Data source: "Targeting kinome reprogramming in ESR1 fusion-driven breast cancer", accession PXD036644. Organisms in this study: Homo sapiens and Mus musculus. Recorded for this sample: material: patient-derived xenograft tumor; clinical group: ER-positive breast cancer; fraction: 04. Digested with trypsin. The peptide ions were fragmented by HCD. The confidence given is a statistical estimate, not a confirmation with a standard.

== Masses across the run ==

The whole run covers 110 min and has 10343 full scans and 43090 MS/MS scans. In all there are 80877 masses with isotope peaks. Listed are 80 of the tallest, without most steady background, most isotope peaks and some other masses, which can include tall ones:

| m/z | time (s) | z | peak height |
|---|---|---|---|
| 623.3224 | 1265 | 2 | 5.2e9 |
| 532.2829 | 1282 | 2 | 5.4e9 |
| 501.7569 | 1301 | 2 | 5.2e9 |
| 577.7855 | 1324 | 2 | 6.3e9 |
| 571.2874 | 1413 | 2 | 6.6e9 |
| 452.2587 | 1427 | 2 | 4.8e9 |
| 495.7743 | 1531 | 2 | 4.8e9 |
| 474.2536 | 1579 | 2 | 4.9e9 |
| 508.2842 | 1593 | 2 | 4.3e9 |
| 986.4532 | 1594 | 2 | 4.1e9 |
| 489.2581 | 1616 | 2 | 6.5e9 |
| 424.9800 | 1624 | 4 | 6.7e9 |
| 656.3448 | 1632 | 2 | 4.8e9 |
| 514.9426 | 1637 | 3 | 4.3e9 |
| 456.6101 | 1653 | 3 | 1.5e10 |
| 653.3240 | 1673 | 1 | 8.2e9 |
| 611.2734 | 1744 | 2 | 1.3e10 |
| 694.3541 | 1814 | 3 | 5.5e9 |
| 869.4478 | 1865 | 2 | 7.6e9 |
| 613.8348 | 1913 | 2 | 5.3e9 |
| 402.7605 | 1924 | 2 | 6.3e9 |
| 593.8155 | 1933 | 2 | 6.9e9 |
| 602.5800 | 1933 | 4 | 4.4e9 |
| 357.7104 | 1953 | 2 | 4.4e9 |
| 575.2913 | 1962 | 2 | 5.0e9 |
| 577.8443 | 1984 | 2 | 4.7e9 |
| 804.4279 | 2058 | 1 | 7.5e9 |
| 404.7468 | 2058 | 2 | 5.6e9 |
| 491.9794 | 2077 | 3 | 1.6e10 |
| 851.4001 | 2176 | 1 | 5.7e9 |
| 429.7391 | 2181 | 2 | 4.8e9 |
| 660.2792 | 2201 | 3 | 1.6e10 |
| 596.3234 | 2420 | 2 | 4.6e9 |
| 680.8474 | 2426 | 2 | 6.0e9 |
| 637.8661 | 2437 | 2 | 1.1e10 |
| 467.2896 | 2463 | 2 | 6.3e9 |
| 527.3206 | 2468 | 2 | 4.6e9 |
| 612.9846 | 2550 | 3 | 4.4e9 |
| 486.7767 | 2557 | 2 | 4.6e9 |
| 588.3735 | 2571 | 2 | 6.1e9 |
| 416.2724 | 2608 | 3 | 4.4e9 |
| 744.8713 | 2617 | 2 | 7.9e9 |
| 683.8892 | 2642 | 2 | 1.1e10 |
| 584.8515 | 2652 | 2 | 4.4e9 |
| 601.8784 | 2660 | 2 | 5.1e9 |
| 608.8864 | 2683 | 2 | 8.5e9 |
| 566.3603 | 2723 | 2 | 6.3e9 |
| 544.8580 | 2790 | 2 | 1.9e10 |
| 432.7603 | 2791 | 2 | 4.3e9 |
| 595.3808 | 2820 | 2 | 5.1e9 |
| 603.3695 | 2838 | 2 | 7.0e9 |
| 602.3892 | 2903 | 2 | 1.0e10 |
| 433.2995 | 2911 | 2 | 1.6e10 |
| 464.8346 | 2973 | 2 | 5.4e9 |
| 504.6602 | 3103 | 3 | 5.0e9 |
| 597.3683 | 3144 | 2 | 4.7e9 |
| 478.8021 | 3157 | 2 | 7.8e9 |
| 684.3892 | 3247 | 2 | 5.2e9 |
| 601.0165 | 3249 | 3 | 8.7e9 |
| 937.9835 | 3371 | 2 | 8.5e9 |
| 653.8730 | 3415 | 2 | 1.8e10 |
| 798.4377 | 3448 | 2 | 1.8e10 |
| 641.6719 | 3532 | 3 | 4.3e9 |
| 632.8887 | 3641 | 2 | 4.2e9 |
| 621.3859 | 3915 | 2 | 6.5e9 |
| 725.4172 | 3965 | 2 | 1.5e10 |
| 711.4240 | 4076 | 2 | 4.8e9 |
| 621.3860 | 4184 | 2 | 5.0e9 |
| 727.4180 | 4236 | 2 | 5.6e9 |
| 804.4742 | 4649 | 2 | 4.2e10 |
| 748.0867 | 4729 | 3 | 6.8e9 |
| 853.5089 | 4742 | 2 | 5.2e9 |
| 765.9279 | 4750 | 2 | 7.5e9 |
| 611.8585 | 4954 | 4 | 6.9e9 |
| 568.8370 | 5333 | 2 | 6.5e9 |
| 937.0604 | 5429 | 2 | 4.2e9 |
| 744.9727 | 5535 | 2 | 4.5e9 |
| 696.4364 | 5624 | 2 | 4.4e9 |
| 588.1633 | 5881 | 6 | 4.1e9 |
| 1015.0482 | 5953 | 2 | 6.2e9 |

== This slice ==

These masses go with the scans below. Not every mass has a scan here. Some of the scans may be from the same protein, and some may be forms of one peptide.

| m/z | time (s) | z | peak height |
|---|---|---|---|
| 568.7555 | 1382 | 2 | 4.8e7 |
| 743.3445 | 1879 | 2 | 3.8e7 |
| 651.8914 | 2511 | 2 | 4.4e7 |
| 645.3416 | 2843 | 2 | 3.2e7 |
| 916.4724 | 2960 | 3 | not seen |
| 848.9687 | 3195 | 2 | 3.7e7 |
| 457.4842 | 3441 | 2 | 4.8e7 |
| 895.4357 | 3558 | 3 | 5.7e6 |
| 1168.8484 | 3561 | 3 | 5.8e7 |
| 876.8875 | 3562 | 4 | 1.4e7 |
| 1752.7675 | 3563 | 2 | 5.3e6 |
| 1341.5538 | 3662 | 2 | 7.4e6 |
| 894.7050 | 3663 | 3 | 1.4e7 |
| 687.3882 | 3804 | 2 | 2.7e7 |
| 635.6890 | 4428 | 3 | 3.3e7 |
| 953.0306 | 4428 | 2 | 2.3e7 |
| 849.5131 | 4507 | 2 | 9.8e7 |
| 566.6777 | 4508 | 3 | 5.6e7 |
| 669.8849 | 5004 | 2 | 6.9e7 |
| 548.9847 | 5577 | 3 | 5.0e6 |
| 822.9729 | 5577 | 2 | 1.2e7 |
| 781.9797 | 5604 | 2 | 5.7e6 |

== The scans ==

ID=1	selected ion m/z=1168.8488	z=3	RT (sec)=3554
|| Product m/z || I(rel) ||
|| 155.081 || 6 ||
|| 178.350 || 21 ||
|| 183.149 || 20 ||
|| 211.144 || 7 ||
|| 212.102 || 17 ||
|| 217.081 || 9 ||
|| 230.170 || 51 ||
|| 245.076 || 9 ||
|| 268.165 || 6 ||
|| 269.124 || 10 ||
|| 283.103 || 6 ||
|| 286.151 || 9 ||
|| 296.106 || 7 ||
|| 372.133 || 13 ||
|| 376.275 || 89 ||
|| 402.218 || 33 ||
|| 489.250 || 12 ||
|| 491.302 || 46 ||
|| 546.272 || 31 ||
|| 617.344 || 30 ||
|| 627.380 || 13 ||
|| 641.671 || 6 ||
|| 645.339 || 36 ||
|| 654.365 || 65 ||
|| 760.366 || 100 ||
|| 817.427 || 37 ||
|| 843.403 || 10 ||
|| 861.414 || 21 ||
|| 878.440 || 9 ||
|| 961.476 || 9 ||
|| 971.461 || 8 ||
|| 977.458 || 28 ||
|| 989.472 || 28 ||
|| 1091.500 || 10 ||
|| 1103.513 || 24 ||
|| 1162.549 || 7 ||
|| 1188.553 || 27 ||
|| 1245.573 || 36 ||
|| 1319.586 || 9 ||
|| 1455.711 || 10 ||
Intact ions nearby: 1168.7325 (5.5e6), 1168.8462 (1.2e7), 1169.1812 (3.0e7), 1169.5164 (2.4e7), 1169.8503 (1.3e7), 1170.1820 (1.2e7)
Sequences that fit:
#1 (tmt)-GDSGVDTQNSEGNADEEDPLGPNC(cam)YYDK(tmt) 0.99
Marked peaks: 376.275 y1, 491.302 y2, 654.365 y3, 817.427 y4, 977.458 y5, 1091.500 y6, 1188.553 y7, 1245.573 y8, 1455.711 y10, 402.218 b2, 489.250 b3, 546.272 b4, 645.339 b5, 760.366 b6, 861.414 b7, 989.472 b8, 1103.513 b9, 1319.586 b11, 843.403 b7-H2O, 971.461 b8-H2O, 617.344 a5, 961.476 a8, 155.081 int. GP, 183.149 int. PL-CO, 211.144 int. PL, 212.102 int. PN, 217.081 int. DT, 245.076 int. DE, 268.165 int. PLG, 269.124 int. GPN, 372.133 int. PNC(cam), 230.170 intact tag

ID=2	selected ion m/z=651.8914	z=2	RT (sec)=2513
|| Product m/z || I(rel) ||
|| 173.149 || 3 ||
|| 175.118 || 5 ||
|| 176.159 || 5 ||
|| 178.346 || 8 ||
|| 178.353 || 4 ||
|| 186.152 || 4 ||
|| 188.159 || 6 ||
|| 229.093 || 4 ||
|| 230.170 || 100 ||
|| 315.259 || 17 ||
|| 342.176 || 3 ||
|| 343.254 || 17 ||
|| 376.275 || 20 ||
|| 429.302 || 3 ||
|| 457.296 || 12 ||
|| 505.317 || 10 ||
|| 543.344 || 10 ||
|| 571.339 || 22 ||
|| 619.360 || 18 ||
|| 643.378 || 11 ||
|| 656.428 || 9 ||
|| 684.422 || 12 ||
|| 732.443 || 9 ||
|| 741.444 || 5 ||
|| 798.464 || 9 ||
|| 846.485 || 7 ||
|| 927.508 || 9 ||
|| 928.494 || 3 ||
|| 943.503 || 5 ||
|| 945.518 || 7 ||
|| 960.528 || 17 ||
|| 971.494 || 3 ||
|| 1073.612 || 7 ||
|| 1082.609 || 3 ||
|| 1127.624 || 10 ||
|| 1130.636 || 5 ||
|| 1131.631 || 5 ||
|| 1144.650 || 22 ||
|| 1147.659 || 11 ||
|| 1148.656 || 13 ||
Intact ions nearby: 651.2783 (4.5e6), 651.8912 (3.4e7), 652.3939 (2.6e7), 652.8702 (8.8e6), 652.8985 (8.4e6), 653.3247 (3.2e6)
Sequences that fit:
#1 (tmt)-INNLNEK(tmt) 0.90
#2 (tmt)-LNNLNEK(tmt) 0.10
I/L variants: identical fragment masses.
Marked peaks, taking the likeliest candidate: 376.275 y1, 505.317 y2, 619.360 y3, 732.443 y4, 846.485 y5, 960.528 y6, 343.254 b1, 457.296 b2, 571.339 b3, 684.422 b4, 798.464 b5, 927.508 b6, 943.503 y6-NH3, 315.259 a1, 429.302 a2, 543.344 a3, 656.428 a4, 643.378 precursor-NH3²⁺, 229.093 int. NN, 342.176 int. NNL, 230.170 intact tag

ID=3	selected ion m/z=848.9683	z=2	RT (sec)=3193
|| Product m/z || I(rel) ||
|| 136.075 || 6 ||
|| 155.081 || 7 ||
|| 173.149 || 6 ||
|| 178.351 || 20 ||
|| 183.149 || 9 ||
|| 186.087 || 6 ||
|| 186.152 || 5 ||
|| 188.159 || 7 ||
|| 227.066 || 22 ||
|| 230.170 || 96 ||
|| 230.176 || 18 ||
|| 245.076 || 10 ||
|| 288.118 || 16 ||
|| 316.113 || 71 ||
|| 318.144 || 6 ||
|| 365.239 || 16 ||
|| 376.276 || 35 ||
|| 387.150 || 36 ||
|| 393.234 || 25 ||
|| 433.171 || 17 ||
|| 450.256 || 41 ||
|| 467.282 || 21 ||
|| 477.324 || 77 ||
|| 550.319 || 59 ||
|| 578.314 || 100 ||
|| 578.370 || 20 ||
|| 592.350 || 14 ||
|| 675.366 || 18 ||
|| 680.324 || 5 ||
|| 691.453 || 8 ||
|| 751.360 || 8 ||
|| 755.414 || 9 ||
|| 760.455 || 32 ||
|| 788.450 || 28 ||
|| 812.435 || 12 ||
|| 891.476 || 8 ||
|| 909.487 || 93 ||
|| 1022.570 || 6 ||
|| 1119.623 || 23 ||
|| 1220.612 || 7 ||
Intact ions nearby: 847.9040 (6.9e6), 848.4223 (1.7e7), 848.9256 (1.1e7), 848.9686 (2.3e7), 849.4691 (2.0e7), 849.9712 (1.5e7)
Sequences that fit:
#1 (tmt)-YGQPLPGYDTK(tmt) 0.99
Marked peaks: 376.276 y1, 477.324 y2, 592.350 y3, 755.414 y4, 812.435 y5, 909.487 y6, 1022.570 y7, 1119.623 y8, 393.234 b1, 450.256 b2, 578.314 b3, 675.366 b4, 788.450 b5, 1220.612 b9, 891.476 y6-H2O, 365.239 a1, 550.319 a3, 760.455 a5, 155.081 int. PG, 186.087 int. GQ, 318.144 int. PGY, 433.171 int. PGYD, 136.075 imm(Y), 230.170 intact tag

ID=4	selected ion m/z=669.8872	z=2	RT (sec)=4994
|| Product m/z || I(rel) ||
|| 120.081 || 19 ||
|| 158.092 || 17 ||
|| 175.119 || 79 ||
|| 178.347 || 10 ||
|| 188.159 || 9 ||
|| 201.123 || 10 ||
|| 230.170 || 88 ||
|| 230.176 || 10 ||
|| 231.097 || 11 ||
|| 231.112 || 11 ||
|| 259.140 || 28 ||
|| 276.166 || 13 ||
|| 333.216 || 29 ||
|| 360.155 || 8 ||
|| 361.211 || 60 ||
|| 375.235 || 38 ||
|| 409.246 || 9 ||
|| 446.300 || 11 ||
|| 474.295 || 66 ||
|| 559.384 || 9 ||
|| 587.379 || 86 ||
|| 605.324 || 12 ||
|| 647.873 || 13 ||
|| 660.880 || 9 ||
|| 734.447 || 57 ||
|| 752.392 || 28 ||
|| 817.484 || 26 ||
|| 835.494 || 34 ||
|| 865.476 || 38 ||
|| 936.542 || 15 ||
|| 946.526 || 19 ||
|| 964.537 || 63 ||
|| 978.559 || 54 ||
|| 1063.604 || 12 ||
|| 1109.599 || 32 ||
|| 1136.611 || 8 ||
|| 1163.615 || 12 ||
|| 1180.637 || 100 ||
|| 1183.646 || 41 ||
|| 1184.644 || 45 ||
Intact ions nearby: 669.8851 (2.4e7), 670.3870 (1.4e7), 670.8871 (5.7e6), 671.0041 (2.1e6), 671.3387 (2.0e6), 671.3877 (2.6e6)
Sequences that fit:
#1 (tmt)-MLLFTEVTR 0.99
Marked peaks: 175.119 y1, 276.166 y2, 375.235 y3, 605.324 y5, 752.392 y6, 865.476 y7, 978.559 y8, 361.211 b1, 474.295 b2, 587.379 b3, 734.447 b4, 835.494 b5, 964.537 b6, 1063.604 b7, 158.092 y1-NH3, 259.140 y2-NH3, 817.484 b5-H2O, 946.526 b6-H2O, 333.216 a1, 446.300 a2, 559.384 a3, 936.542 a6, 660.880 precursor-H2O²⁺, 201.123 int. VT, 231.097 int. TE, 120.081 imm(F), 230.170 intact tag

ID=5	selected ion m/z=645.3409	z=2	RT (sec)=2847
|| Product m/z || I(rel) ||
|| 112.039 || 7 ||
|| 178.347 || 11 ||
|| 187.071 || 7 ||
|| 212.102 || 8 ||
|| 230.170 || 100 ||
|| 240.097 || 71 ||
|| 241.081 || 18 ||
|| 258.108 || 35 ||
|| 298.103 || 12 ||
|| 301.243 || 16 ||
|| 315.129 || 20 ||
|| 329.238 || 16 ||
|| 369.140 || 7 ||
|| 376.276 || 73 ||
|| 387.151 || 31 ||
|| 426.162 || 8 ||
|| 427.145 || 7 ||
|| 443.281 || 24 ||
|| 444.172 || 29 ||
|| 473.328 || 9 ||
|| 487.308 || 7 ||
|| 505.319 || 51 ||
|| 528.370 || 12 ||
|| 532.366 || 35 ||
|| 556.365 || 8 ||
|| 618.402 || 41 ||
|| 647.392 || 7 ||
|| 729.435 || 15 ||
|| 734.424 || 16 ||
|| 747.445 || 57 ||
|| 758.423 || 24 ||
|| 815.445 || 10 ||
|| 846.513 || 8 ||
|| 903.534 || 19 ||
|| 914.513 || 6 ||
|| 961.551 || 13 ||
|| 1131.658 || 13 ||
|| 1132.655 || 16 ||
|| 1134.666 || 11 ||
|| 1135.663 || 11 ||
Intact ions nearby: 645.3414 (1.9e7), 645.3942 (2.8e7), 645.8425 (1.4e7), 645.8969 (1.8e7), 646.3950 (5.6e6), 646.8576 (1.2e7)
Sequences that fit:
#1 (ac)-SQEGVELEK(tmt) 0.99
Marked peaks: 376.276 y1, 505.319 y2, 618.402 y3, 747.445 y4, 846.513 y5, 903.534 y6, 258.108 b2, 387.151 b3, 444.172 b4, 487.308 y2-H2O, 729.435 y4-H2O, 240.097 b2-H2O, 241.081 b2-NH3, 369.140 b3-H2O, 426.162 b4-H2O, 427.145 b4-NH3, 187.071 int. EG, 315.129 int. QEG, 230.170 intact tag

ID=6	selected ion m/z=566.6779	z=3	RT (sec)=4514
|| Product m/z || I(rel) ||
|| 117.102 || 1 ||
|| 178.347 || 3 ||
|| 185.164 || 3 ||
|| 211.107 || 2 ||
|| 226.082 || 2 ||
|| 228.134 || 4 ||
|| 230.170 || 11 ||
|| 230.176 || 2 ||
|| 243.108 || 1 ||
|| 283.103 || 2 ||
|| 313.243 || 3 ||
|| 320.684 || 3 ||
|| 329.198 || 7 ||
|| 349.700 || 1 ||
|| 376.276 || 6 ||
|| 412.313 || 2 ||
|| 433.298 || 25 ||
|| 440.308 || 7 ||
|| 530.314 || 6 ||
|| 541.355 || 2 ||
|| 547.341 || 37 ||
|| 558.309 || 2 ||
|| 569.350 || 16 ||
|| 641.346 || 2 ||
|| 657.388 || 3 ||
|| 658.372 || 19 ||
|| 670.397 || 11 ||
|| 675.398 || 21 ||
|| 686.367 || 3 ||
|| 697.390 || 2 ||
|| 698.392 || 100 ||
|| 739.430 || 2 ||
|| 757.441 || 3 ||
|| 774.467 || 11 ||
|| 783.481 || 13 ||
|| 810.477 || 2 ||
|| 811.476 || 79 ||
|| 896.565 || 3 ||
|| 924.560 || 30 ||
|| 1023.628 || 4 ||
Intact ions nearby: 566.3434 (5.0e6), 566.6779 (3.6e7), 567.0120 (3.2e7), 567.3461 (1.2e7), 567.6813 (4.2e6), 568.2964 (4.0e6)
Sequences that fit:
#1 (tmt)-PIEEIIVQNGK(tmt) 0.99
Marked peaks: 376.276 y1, 433.298 y2, 547.341 y3, 675.398 y4, 774.467 y5, 440.308 b2, 569.350 b3, 698.392 b4, 811.476 b5, 924.560 b6, 1023.628 b7, 530.314 y3-NH3, 657.388 y4-H2O, 658.372 y4-NH3, 757.441 y5-NH3, 412.313 a2, 541.355 a3, 670.397 a4, 783.481 a5, 896.565 a6, 228.134 int. VQ, 243.108 int. QN, 230.170 intact tag

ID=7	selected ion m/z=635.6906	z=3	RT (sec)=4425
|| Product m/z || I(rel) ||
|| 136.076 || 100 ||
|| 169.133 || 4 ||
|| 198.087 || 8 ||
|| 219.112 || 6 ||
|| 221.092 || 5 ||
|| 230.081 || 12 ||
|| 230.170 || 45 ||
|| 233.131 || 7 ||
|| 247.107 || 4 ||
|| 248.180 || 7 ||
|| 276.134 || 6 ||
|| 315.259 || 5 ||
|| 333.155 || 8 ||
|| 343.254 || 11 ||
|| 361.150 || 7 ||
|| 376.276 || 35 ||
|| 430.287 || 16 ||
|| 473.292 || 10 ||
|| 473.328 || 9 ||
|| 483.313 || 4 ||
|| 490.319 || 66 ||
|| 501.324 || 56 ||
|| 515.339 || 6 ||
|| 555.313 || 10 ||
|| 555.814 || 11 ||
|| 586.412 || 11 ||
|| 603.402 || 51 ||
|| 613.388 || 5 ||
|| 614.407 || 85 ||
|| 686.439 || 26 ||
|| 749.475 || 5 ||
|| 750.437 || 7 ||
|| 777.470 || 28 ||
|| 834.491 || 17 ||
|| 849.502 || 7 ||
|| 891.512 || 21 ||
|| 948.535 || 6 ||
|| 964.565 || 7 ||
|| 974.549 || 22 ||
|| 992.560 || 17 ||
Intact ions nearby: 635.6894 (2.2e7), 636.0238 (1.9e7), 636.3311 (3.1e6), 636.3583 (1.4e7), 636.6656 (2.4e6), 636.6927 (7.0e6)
Sequences that fit:
#1 (tmt)-LSAIYGGTYM(ox)LNK(tmt) 0.99
Marked peaks: 376.276 y1, 490.319 y2, 603.402 y3, 750.437 y4, 343.254 b1, 430.287 b2, 501.324 b3, 614.407 b4, 777.470 b5, 834.491 b6, 891.512 b7, 992.560 b8, 473.292 y2-NH3, 686.439 y4-CH4SO, 849.502 y5-CH4SO, 483.313 b3-H2O, 974.549 b8-H2O, 315.259 a1, 473.328 a3, 586.412 a4, 749.475 a5, 964.565 a8, 221.092 int. YG, 136.076 imm(Y), 230.170 intact tag

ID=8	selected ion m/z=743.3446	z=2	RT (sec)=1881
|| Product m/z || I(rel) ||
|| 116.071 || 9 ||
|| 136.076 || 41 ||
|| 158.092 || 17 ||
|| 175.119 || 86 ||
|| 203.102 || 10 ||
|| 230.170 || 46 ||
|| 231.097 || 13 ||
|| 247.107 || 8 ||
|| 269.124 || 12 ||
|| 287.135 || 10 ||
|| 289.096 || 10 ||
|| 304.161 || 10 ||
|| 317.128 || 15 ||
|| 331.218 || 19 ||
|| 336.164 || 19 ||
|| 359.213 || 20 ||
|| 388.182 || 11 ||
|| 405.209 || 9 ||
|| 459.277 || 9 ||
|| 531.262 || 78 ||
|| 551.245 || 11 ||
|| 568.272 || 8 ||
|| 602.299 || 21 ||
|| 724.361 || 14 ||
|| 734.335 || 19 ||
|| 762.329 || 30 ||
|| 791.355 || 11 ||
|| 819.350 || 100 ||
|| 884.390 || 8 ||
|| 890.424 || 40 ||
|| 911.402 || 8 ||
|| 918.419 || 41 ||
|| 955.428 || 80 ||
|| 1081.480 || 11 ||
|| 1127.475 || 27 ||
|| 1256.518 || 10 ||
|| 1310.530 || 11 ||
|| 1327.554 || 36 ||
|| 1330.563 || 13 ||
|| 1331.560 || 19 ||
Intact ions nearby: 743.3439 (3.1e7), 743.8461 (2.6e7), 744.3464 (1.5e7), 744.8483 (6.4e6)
Sequences that fit:
#1 (tmt)-EGDAC(cam)GVYTER 0.99
Marked peaks: 175.119 y1, 304.161 y2, 405.209 y3, 568.272 y4, 724.361 y6, 884.390 y7, 955.428 y8, 1127.475 y10, 359.213 b1, 531.262 b3, 602.299 b4, 762.329 b5, 819.350 b6, 918.419 b7, 1081.480 b8, 158.092 y1-NH3, 287.135 y2-NH3, 388.182 y3-NH3, 551.245 y4-NH3, 331.218 a1, 791.355 a6, 890.424 a7, 734.335 precursor-H2O²⁺, 203.102 int. TE-CO, 231.097 int. TE, 289.096 int. AC(cam)G, 317.128 int. C(cam)GV, 136.076 imm(Y), 230.170 intact tag

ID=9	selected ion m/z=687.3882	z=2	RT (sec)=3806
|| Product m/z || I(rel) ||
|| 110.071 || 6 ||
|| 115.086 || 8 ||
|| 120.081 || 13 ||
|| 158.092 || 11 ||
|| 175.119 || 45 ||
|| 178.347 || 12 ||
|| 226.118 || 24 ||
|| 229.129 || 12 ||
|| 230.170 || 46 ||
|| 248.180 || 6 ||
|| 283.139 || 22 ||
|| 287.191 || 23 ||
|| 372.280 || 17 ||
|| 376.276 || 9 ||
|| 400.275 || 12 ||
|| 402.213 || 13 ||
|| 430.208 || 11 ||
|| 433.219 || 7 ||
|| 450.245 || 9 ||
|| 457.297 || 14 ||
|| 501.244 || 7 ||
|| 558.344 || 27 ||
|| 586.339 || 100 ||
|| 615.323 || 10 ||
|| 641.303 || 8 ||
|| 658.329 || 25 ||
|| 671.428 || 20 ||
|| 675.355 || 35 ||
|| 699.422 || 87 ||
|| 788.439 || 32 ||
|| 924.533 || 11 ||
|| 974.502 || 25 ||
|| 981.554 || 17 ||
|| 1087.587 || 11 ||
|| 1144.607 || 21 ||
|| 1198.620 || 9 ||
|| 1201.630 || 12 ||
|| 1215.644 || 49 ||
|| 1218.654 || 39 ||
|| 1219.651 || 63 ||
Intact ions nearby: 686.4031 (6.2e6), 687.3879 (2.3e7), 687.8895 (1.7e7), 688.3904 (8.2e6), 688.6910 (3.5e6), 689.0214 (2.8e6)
Sequences that fit:
#1 (tmt)-GLGELPQGFAR 0.99
Marked peaks: 175.119 y1, 450.245 y4, 675.355 y6, 788.439 y7, 974.502 y9, 1087.587 y10, 287.191 b1, 400.275 b2, 457.297 b3, 586.339 b4, 699.422 b5, 924.533 b7, 981.554 b8, 158.092 y1-NH3, 229.129 y2-NH3, 433.219 y4-NH3, 658.329 y6-NH3, 372.280 a2, 558.344 a4, 671.428 a5, 226.118 int. PQ, 283.139 int. PQG, 430.208 int. PQGF, 501.244 int. PQGFA, 120.081 imm(F), 230.170 intact tag

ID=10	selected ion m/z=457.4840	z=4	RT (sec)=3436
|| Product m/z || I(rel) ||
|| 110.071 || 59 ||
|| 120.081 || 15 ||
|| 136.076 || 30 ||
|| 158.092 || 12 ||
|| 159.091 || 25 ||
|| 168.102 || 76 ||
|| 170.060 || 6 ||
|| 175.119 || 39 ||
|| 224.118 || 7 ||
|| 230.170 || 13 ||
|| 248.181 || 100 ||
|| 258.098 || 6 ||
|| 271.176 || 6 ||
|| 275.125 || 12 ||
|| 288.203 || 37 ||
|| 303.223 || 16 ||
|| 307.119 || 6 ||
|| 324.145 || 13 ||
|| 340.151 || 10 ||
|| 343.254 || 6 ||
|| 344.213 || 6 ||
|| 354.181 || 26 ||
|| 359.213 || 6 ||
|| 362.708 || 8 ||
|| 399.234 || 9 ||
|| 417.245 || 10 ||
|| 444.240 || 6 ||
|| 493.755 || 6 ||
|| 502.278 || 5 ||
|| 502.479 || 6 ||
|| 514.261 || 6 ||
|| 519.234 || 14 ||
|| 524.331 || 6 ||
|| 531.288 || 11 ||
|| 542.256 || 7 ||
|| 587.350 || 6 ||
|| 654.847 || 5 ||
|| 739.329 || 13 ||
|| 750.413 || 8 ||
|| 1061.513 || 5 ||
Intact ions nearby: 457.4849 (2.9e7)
Sequences that fit: unknown

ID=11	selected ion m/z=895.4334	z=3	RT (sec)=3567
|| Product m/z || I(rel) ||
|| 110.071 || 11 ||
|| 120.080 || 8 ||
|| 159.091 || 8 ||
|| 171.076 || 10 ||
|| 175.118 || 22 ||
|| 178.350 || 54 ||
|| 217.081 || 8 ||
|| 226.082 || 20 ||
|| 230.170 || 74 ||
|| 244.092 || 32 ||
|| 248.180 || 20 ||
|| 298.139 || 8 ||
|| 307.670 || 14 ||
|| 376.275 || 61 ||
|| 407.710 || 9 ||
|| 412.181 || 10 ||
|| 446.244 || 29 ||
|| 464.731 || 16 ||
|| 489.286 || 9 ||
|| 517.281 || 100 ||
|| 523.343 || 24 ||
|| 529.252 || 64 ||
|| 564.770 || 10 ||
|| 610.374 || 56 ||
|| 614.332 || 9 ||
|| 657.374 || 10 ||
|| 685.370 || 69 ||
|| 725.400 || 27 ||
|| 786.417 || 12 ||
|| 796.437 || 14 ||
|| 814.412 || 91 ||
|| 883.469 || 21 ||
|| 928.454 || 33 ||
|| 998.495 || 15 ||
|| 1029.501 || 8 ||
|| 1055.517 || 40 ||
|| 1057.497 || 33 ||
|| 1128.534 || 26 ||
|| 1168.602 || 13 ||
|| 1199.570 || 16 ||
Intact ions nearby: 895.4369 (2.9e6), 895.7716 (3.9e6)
Sequences that fit:
#1 (tmt)-SEAPAENEAATSELGDSADSFK(tmt) 0.99
Marked peaks: 376.275 y1, 523.343 y2, 610.374 y3, 725.400 y4, 796.437 y5, 883.469 y6, 998.495 y7, 1055.517 y8, 1168.602 y9, 446.244 b2, 517.281 b3, 614.332 b4, 685.370 b5, 814.412 b6, 928.454 b7, 1057.497 b8, 1128.534 b9, 1199.570 b10, 489.286 a3, 657.374 a5, 786.417 a6, 1029.501 a8, 217.081 int. SE, 226.082 int. EN-H2O, 244.092 int. EN, 298.139 int. EAP, 412.181 int. PAEN, 120.080 imm(F), 230.170 intact tag

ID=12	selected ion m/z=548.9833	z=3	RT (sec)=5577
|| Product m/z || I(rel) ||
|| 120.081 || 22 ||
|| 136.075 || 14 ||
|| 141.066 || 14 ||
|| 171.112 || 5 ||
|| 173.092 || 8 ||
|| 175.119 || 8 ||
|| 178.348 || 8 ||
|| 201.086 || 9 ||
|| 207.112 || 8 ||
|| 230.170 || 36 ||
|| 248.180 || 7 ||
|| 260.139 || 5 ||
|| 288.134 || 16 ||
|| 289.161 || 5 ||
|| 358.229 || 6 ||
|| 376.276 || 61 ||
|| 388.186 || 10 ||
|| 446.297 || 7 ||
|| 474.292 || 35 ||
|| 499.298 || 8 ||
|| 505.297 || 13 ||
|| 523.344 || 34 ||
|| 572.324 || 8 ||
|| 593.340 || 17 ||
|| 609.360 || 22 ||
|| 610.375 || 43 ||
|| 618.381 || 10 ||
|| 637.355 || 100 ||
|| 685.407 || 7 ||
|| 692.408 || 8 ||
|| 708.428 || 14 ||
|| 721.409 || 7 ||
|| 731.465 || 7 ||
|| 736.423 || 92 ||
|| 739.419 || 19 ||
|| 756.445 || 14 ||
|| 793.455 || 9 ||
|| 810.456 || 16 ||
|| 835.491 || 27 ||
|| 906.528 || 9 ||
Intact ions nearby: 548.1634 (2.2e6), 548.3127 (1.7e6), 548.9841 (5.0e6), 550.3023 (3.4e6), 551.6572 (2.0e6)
Sequences that fit:
#1 (tmt)-PFYVVAESFK(tmt) 0.99
Marked peaks: 376.276 y1, 523.344 y2, 610.375 y3, 739.419 y4, 810.456 y5, 474.292 b2, 637.355 b3, 736.423 b4, 835.491 b5, 906.528 b6, 721.409 y4-H2O, 446.297 a2, 609.360 a3, 708.428 a4, 171.112 int. VA, 173.092 int. AE-CO, 201.086 int. AE, 120.081 imm(F), 136.075 imm(Y), 230.170 intact tag

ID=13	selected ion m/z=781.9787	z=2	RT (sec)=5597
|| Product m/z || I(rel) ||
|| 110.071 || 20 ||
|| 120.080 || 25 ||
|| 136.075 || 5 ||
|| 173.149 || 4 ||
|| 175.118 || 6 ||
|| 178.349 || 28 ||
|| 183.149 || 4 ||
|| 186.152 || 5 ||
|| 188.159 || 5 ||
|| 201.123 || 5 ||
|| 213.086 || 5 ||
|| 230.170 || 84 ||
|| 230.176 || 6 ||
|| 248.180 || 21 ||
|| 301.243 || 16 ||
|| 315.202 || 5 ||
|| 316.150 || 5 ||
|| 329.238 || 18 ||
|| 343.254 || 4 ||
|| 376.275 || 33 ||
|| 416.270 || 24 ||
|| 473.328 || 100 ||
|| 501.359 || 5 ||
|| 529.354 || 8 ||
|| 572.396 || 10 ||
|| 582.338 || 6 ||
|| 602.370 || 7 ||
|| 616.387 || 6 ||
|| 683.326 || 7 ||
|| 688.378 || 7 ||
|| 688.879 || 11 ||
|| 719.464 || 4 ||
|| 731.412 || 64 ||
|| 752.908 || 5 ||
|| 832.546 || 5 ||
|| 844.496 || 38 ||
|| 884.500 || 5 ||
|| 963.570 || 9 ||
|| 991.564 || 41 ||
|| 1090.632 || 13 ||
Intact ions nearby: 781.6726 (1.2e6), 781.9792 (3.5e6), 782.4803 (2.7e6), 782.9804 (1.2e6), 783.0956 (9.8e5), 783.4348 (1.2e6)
Sequences that fit:
#1 (tmt)-VSISDLFVPK(tmt) 0.99
Marked peaks: 376.275 y1, 473.328 y2, 572.396 y3, 719.464 y4, 832.546 y5, 329.238 b1, 416.270 b2, 529.354 b3, 616.387 b4, 731.412 b5, 844.496 b6, 991.564 b7, 1090.632 b8, 301.243 a1, 501.359 a3, 963.570 a7, 201.123 int. SI, 316.150 int. ISD, 120.080 imm(F), 230.170 intact tag

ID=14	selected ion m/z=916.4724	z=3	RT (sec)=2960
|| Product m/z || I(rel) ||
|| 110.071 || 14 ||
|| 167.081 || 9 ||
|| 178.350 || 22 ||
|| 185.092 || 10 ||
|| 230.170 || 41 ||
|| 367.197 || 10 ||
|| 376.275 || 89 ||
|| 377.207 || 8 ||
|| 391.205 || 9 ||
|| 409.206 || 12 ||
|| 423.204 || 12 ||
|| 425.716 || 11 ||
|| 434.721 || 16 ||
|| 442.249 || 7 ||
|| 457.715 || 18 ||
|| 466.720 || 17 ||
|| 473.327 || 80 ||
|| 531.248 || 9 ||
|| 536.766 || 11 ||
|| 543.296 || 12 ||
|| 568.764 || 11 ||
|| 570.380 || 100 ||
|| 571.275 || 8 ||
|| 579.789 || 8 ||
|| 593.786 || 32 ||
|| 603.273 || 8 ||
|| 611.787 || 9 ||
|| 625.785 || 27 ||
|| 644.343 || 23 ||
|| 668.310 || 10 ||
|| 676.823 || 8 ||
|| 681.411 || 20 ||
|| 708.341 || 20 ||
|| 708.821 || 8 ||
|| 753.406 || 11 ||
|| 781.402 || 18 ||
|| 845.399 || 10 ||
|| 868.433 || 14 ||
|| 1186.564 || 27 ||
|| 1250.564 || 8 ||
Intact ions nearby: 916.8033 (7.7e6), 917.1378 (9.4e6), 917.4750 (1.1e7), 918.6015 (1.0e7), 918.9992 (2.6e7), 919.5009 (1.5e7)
Sequences that fit:
#1 (tmt)-M(ox)ETTHSFGNPSISVSTQQPPK(tmt) 0.90
Marked peaks: 376.275 y1, 473.327 y2, 570.380 y3, 377.207 b1, 708.341 b4, 845.399 b5, 423.204 b5²⁺, 466.720 b6²⁺, 568.764 b8²⁺, 1250.564 b9, 625.785 b9²⁺, 1186.564 b20²⁺, 681.411 y4-NH3, 442.249 b2-CH4SO, 543.296 b3-CH4SO, 644.343 b4-CH4SO, 781.402 b5-CH4SO, 868.433 b6-CH4SO, 457.715 b6-H2O²⁺, 531.248 b7-H2O²⁺, 708.821 b11-H2O²⁺, 167.081 int. PS-H2O, 185.092 int. PS, 110.071 imm(H), 230.170 intact tag

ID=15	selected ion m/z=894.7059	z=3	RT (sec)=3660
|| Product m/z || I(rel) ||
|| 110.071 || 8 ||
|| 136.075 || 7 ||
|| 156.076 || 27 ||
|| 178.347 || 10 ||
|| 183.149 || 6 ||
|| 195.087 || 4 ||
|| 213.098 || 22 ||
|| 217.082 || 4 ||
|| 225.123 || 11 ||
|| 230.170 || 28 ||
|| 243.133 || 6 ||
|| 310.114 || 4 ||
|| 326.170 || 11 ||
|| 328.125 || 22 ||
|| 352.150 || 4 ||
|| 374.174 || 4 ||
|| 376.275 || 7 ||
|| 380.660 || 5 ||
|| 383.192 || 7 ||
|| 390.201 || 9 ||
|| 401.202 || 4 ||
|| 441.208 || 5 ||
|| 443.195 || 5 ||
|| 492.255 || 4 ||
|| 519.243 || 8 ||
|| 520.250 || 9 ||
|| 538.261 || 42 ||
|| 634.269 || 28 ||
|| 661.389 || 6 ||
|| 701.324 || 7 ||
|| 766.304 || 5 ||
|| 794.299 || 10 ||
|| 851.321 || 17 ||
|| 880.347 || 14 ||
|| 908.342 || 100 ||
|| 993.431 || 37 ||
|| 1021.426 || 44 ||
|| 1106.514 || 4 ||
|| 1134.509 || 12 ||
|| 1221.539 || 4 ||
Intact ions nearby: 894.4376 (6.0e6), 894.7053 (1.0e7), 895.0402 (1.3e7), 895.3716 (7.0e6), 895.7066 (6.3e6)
Sequences that fit:
#1 (tmt)-C(cam)EDC(cam)GGLLSEGDNQGC(cam)YPLDGH 0.99
Marked peaks: 156.076 y1, 213.098 y2, 328.125 y3, 441.208 y4, 538.261 y5, 701.324 y6, 390.201 b1, 519.243 b2, 634.269 b3, 794.299 b4, 851.321 b5, 908.342 b6, 1021.426 b7, 1134.509 b8, 1221.539 b9, 195.087 y2-H2O, 310.114 y3-H2O, 520.250 y5-H2O, 766.304 a4, 880.347 a6, 993.431 a7, 1106.514 a8, 217.082 int. SE, 326.170 int. PLD, 383.192 int. PLDG, 110.071 imm(H), 136.075 imm(Y), 230.170 intact tag

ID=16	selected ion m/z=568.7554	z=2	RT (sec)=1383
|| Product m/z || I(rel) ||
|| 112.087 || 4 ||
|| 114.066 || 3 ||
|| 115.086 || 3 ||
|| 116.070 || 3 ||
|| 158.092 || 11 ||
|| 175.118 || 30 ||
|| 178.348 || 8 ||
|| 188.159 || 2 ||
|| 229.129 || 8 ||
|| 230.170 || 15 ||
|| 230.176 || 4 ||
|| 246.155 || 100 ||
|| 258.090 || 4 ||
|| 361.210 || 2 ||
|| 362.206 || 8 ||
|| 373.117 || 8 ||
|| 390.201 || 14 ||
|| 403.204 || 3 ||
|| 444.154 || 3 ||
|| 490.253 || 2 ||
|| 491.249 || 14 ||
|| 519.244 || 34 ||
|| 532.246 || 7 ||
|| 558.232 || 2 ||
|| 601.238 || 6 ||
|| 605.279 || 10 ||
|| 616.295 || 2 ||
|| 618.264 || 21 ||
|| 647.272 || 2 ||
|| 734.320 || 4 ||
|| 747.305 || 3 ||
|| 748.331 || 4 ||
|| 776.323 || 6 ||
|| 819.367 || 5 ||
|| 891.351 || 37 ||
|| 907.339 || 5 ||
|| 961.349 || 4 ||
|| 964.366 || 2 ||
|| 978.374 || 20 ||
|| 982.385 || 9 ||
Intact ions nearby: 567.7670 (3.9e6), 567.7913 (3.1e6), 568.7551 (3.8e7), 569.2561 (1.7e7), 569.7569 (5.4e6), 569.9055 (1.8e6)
Sequences that fit:
#1 (tmt)-C(cam)EPC(cam)DAR 0.99
Marked peaks: 175.118 y1, 246.155 y2, 618.264 y5, 747.305 y6, 390.201 b1, 519.244 b2, 616.295 b3, 776.323 b4, 891.351 b5, 158.092 y1-NH3, 229.129 y2-NH3, 601.238 y5-NH3, 362.206 a1, 491.249 a2, 748.331 a4, 258.090 int. PC(cam), 373.117 int. PC(cam)D, 444.154 int. PC(cam)DA, 112.087 imm(R-NH3), 230.170 intact tag

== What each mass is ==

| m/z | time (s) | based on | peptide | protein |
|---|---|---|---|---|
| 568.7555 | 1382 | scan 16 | (tmt)-C(cam)EPC(cam)DAR | Igfbp3 |
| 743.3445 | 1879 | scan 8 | (tmt)-EGDAC(cam)GVYTER | Igfbp3 |
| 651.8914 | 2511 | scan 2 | (tmt)-INNLNEK(tmt) | Snrpa |
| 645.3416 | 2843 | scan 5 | (ac)-SQEGVELEK(tmt) | SHFL |
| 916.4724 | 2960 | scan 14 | (tmt)-M(ox)ETTHSFGNPSISVSTQQPPK(tmt) | LPP |
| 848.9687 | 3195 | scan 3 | (tmt)-YGQPLPGYDTK(tmt) | Igfbp3 |
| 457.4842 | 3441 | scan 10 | unlabelled | - |
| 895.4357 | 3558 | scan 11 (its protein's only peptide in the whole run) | (tmt)-SEAPAENEAATSELGDSADSFK(tmt) | C2CD3 (rests on one peptide) |
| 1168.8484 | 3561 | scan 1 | (tmt)-GDSGVDTQNSEGNADEEDPLGPNC(cam)YYDK(tmt) | LSM14A |
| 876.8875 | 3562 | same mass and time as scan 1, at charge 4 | (tmt)-GDSGVDTQNSEGNADEEDPLGPNC(cam)YYDK(tmt) | LSM14A |
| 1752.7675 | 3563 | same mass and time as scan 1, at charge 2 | (tmt)-GDSGVDTQNSEGNADEEDPLGPNC(cam)YYDK(tmt) | LSM14A |
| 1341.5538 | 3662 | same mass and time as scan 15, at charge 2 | (tmt)-C(cam)EDC(cam)GGLLSEGDNQGC(cam)YPLDGH | LPP |
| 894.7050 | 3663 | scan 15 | (tmt)-C(cam)EDC(cam)GGLLSEGDNQGC(cam)YPLDGH | LPP |
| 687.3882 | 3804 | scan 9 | (tmt)-GLGELPQGFAR | Gdi2 (or a close relative) |
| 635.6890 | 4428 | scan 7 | (tmt)-LSAIYGGTYM(ox)LNK(tmt) | Gdi2 (or a close relative) |
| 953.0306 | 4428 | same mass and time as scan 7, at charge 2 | (tmt)-LSAIYGGTYM(ox)LNK(tmt) | Gdi2 (or a close relative) |
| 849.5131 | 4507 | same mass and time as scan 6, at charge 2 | (tmt)-PIEEIIVQNGK(tmt) | Gdi2 |
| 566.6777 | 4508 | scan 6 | (tmt)-PIEEIIVQNGK(tmt) | Gdi2 |
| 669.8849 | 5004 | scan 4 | (tmt)-MLLFTEVTR | Gdi2 |
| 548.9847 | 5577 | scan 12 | (tmt)-PFYVVAESFK(tmt) | EIF2B1 |
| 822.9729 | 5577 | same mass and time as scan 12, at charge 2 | (tmt)-PFYVVAESFK(tmt) | EIF2B1 |
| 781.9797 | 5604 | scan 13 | (tmt)-VSISDLFVPK(tmt) | Gdi2 |

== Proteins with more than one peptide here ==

- Scans 3, 8 and 16: 3 peptides of Insulin-like growth factor-binding protein 3 (Igfbp3, P47878, Mus musculus). These scans cover residues 40-46, 79-89 and 269-279 of its 292 residues.
- Scans 4, 6, 7, 9 and 13: 5 peptides of Rab GDP dissociation inhibitor beta (Gdi2, Q61598, Mus musculus). These scans cover residues 90-98, 230-264 and 381-390 of its 445 residues. 2 of the peptides could also come from a close relative.
- Scans 14 and 15: 2 peptides of Lipoma-preferred partner (LPP, Q93052, Homo sapiens). These scans cover residues 23-43 and 569-590 of its 612 residues.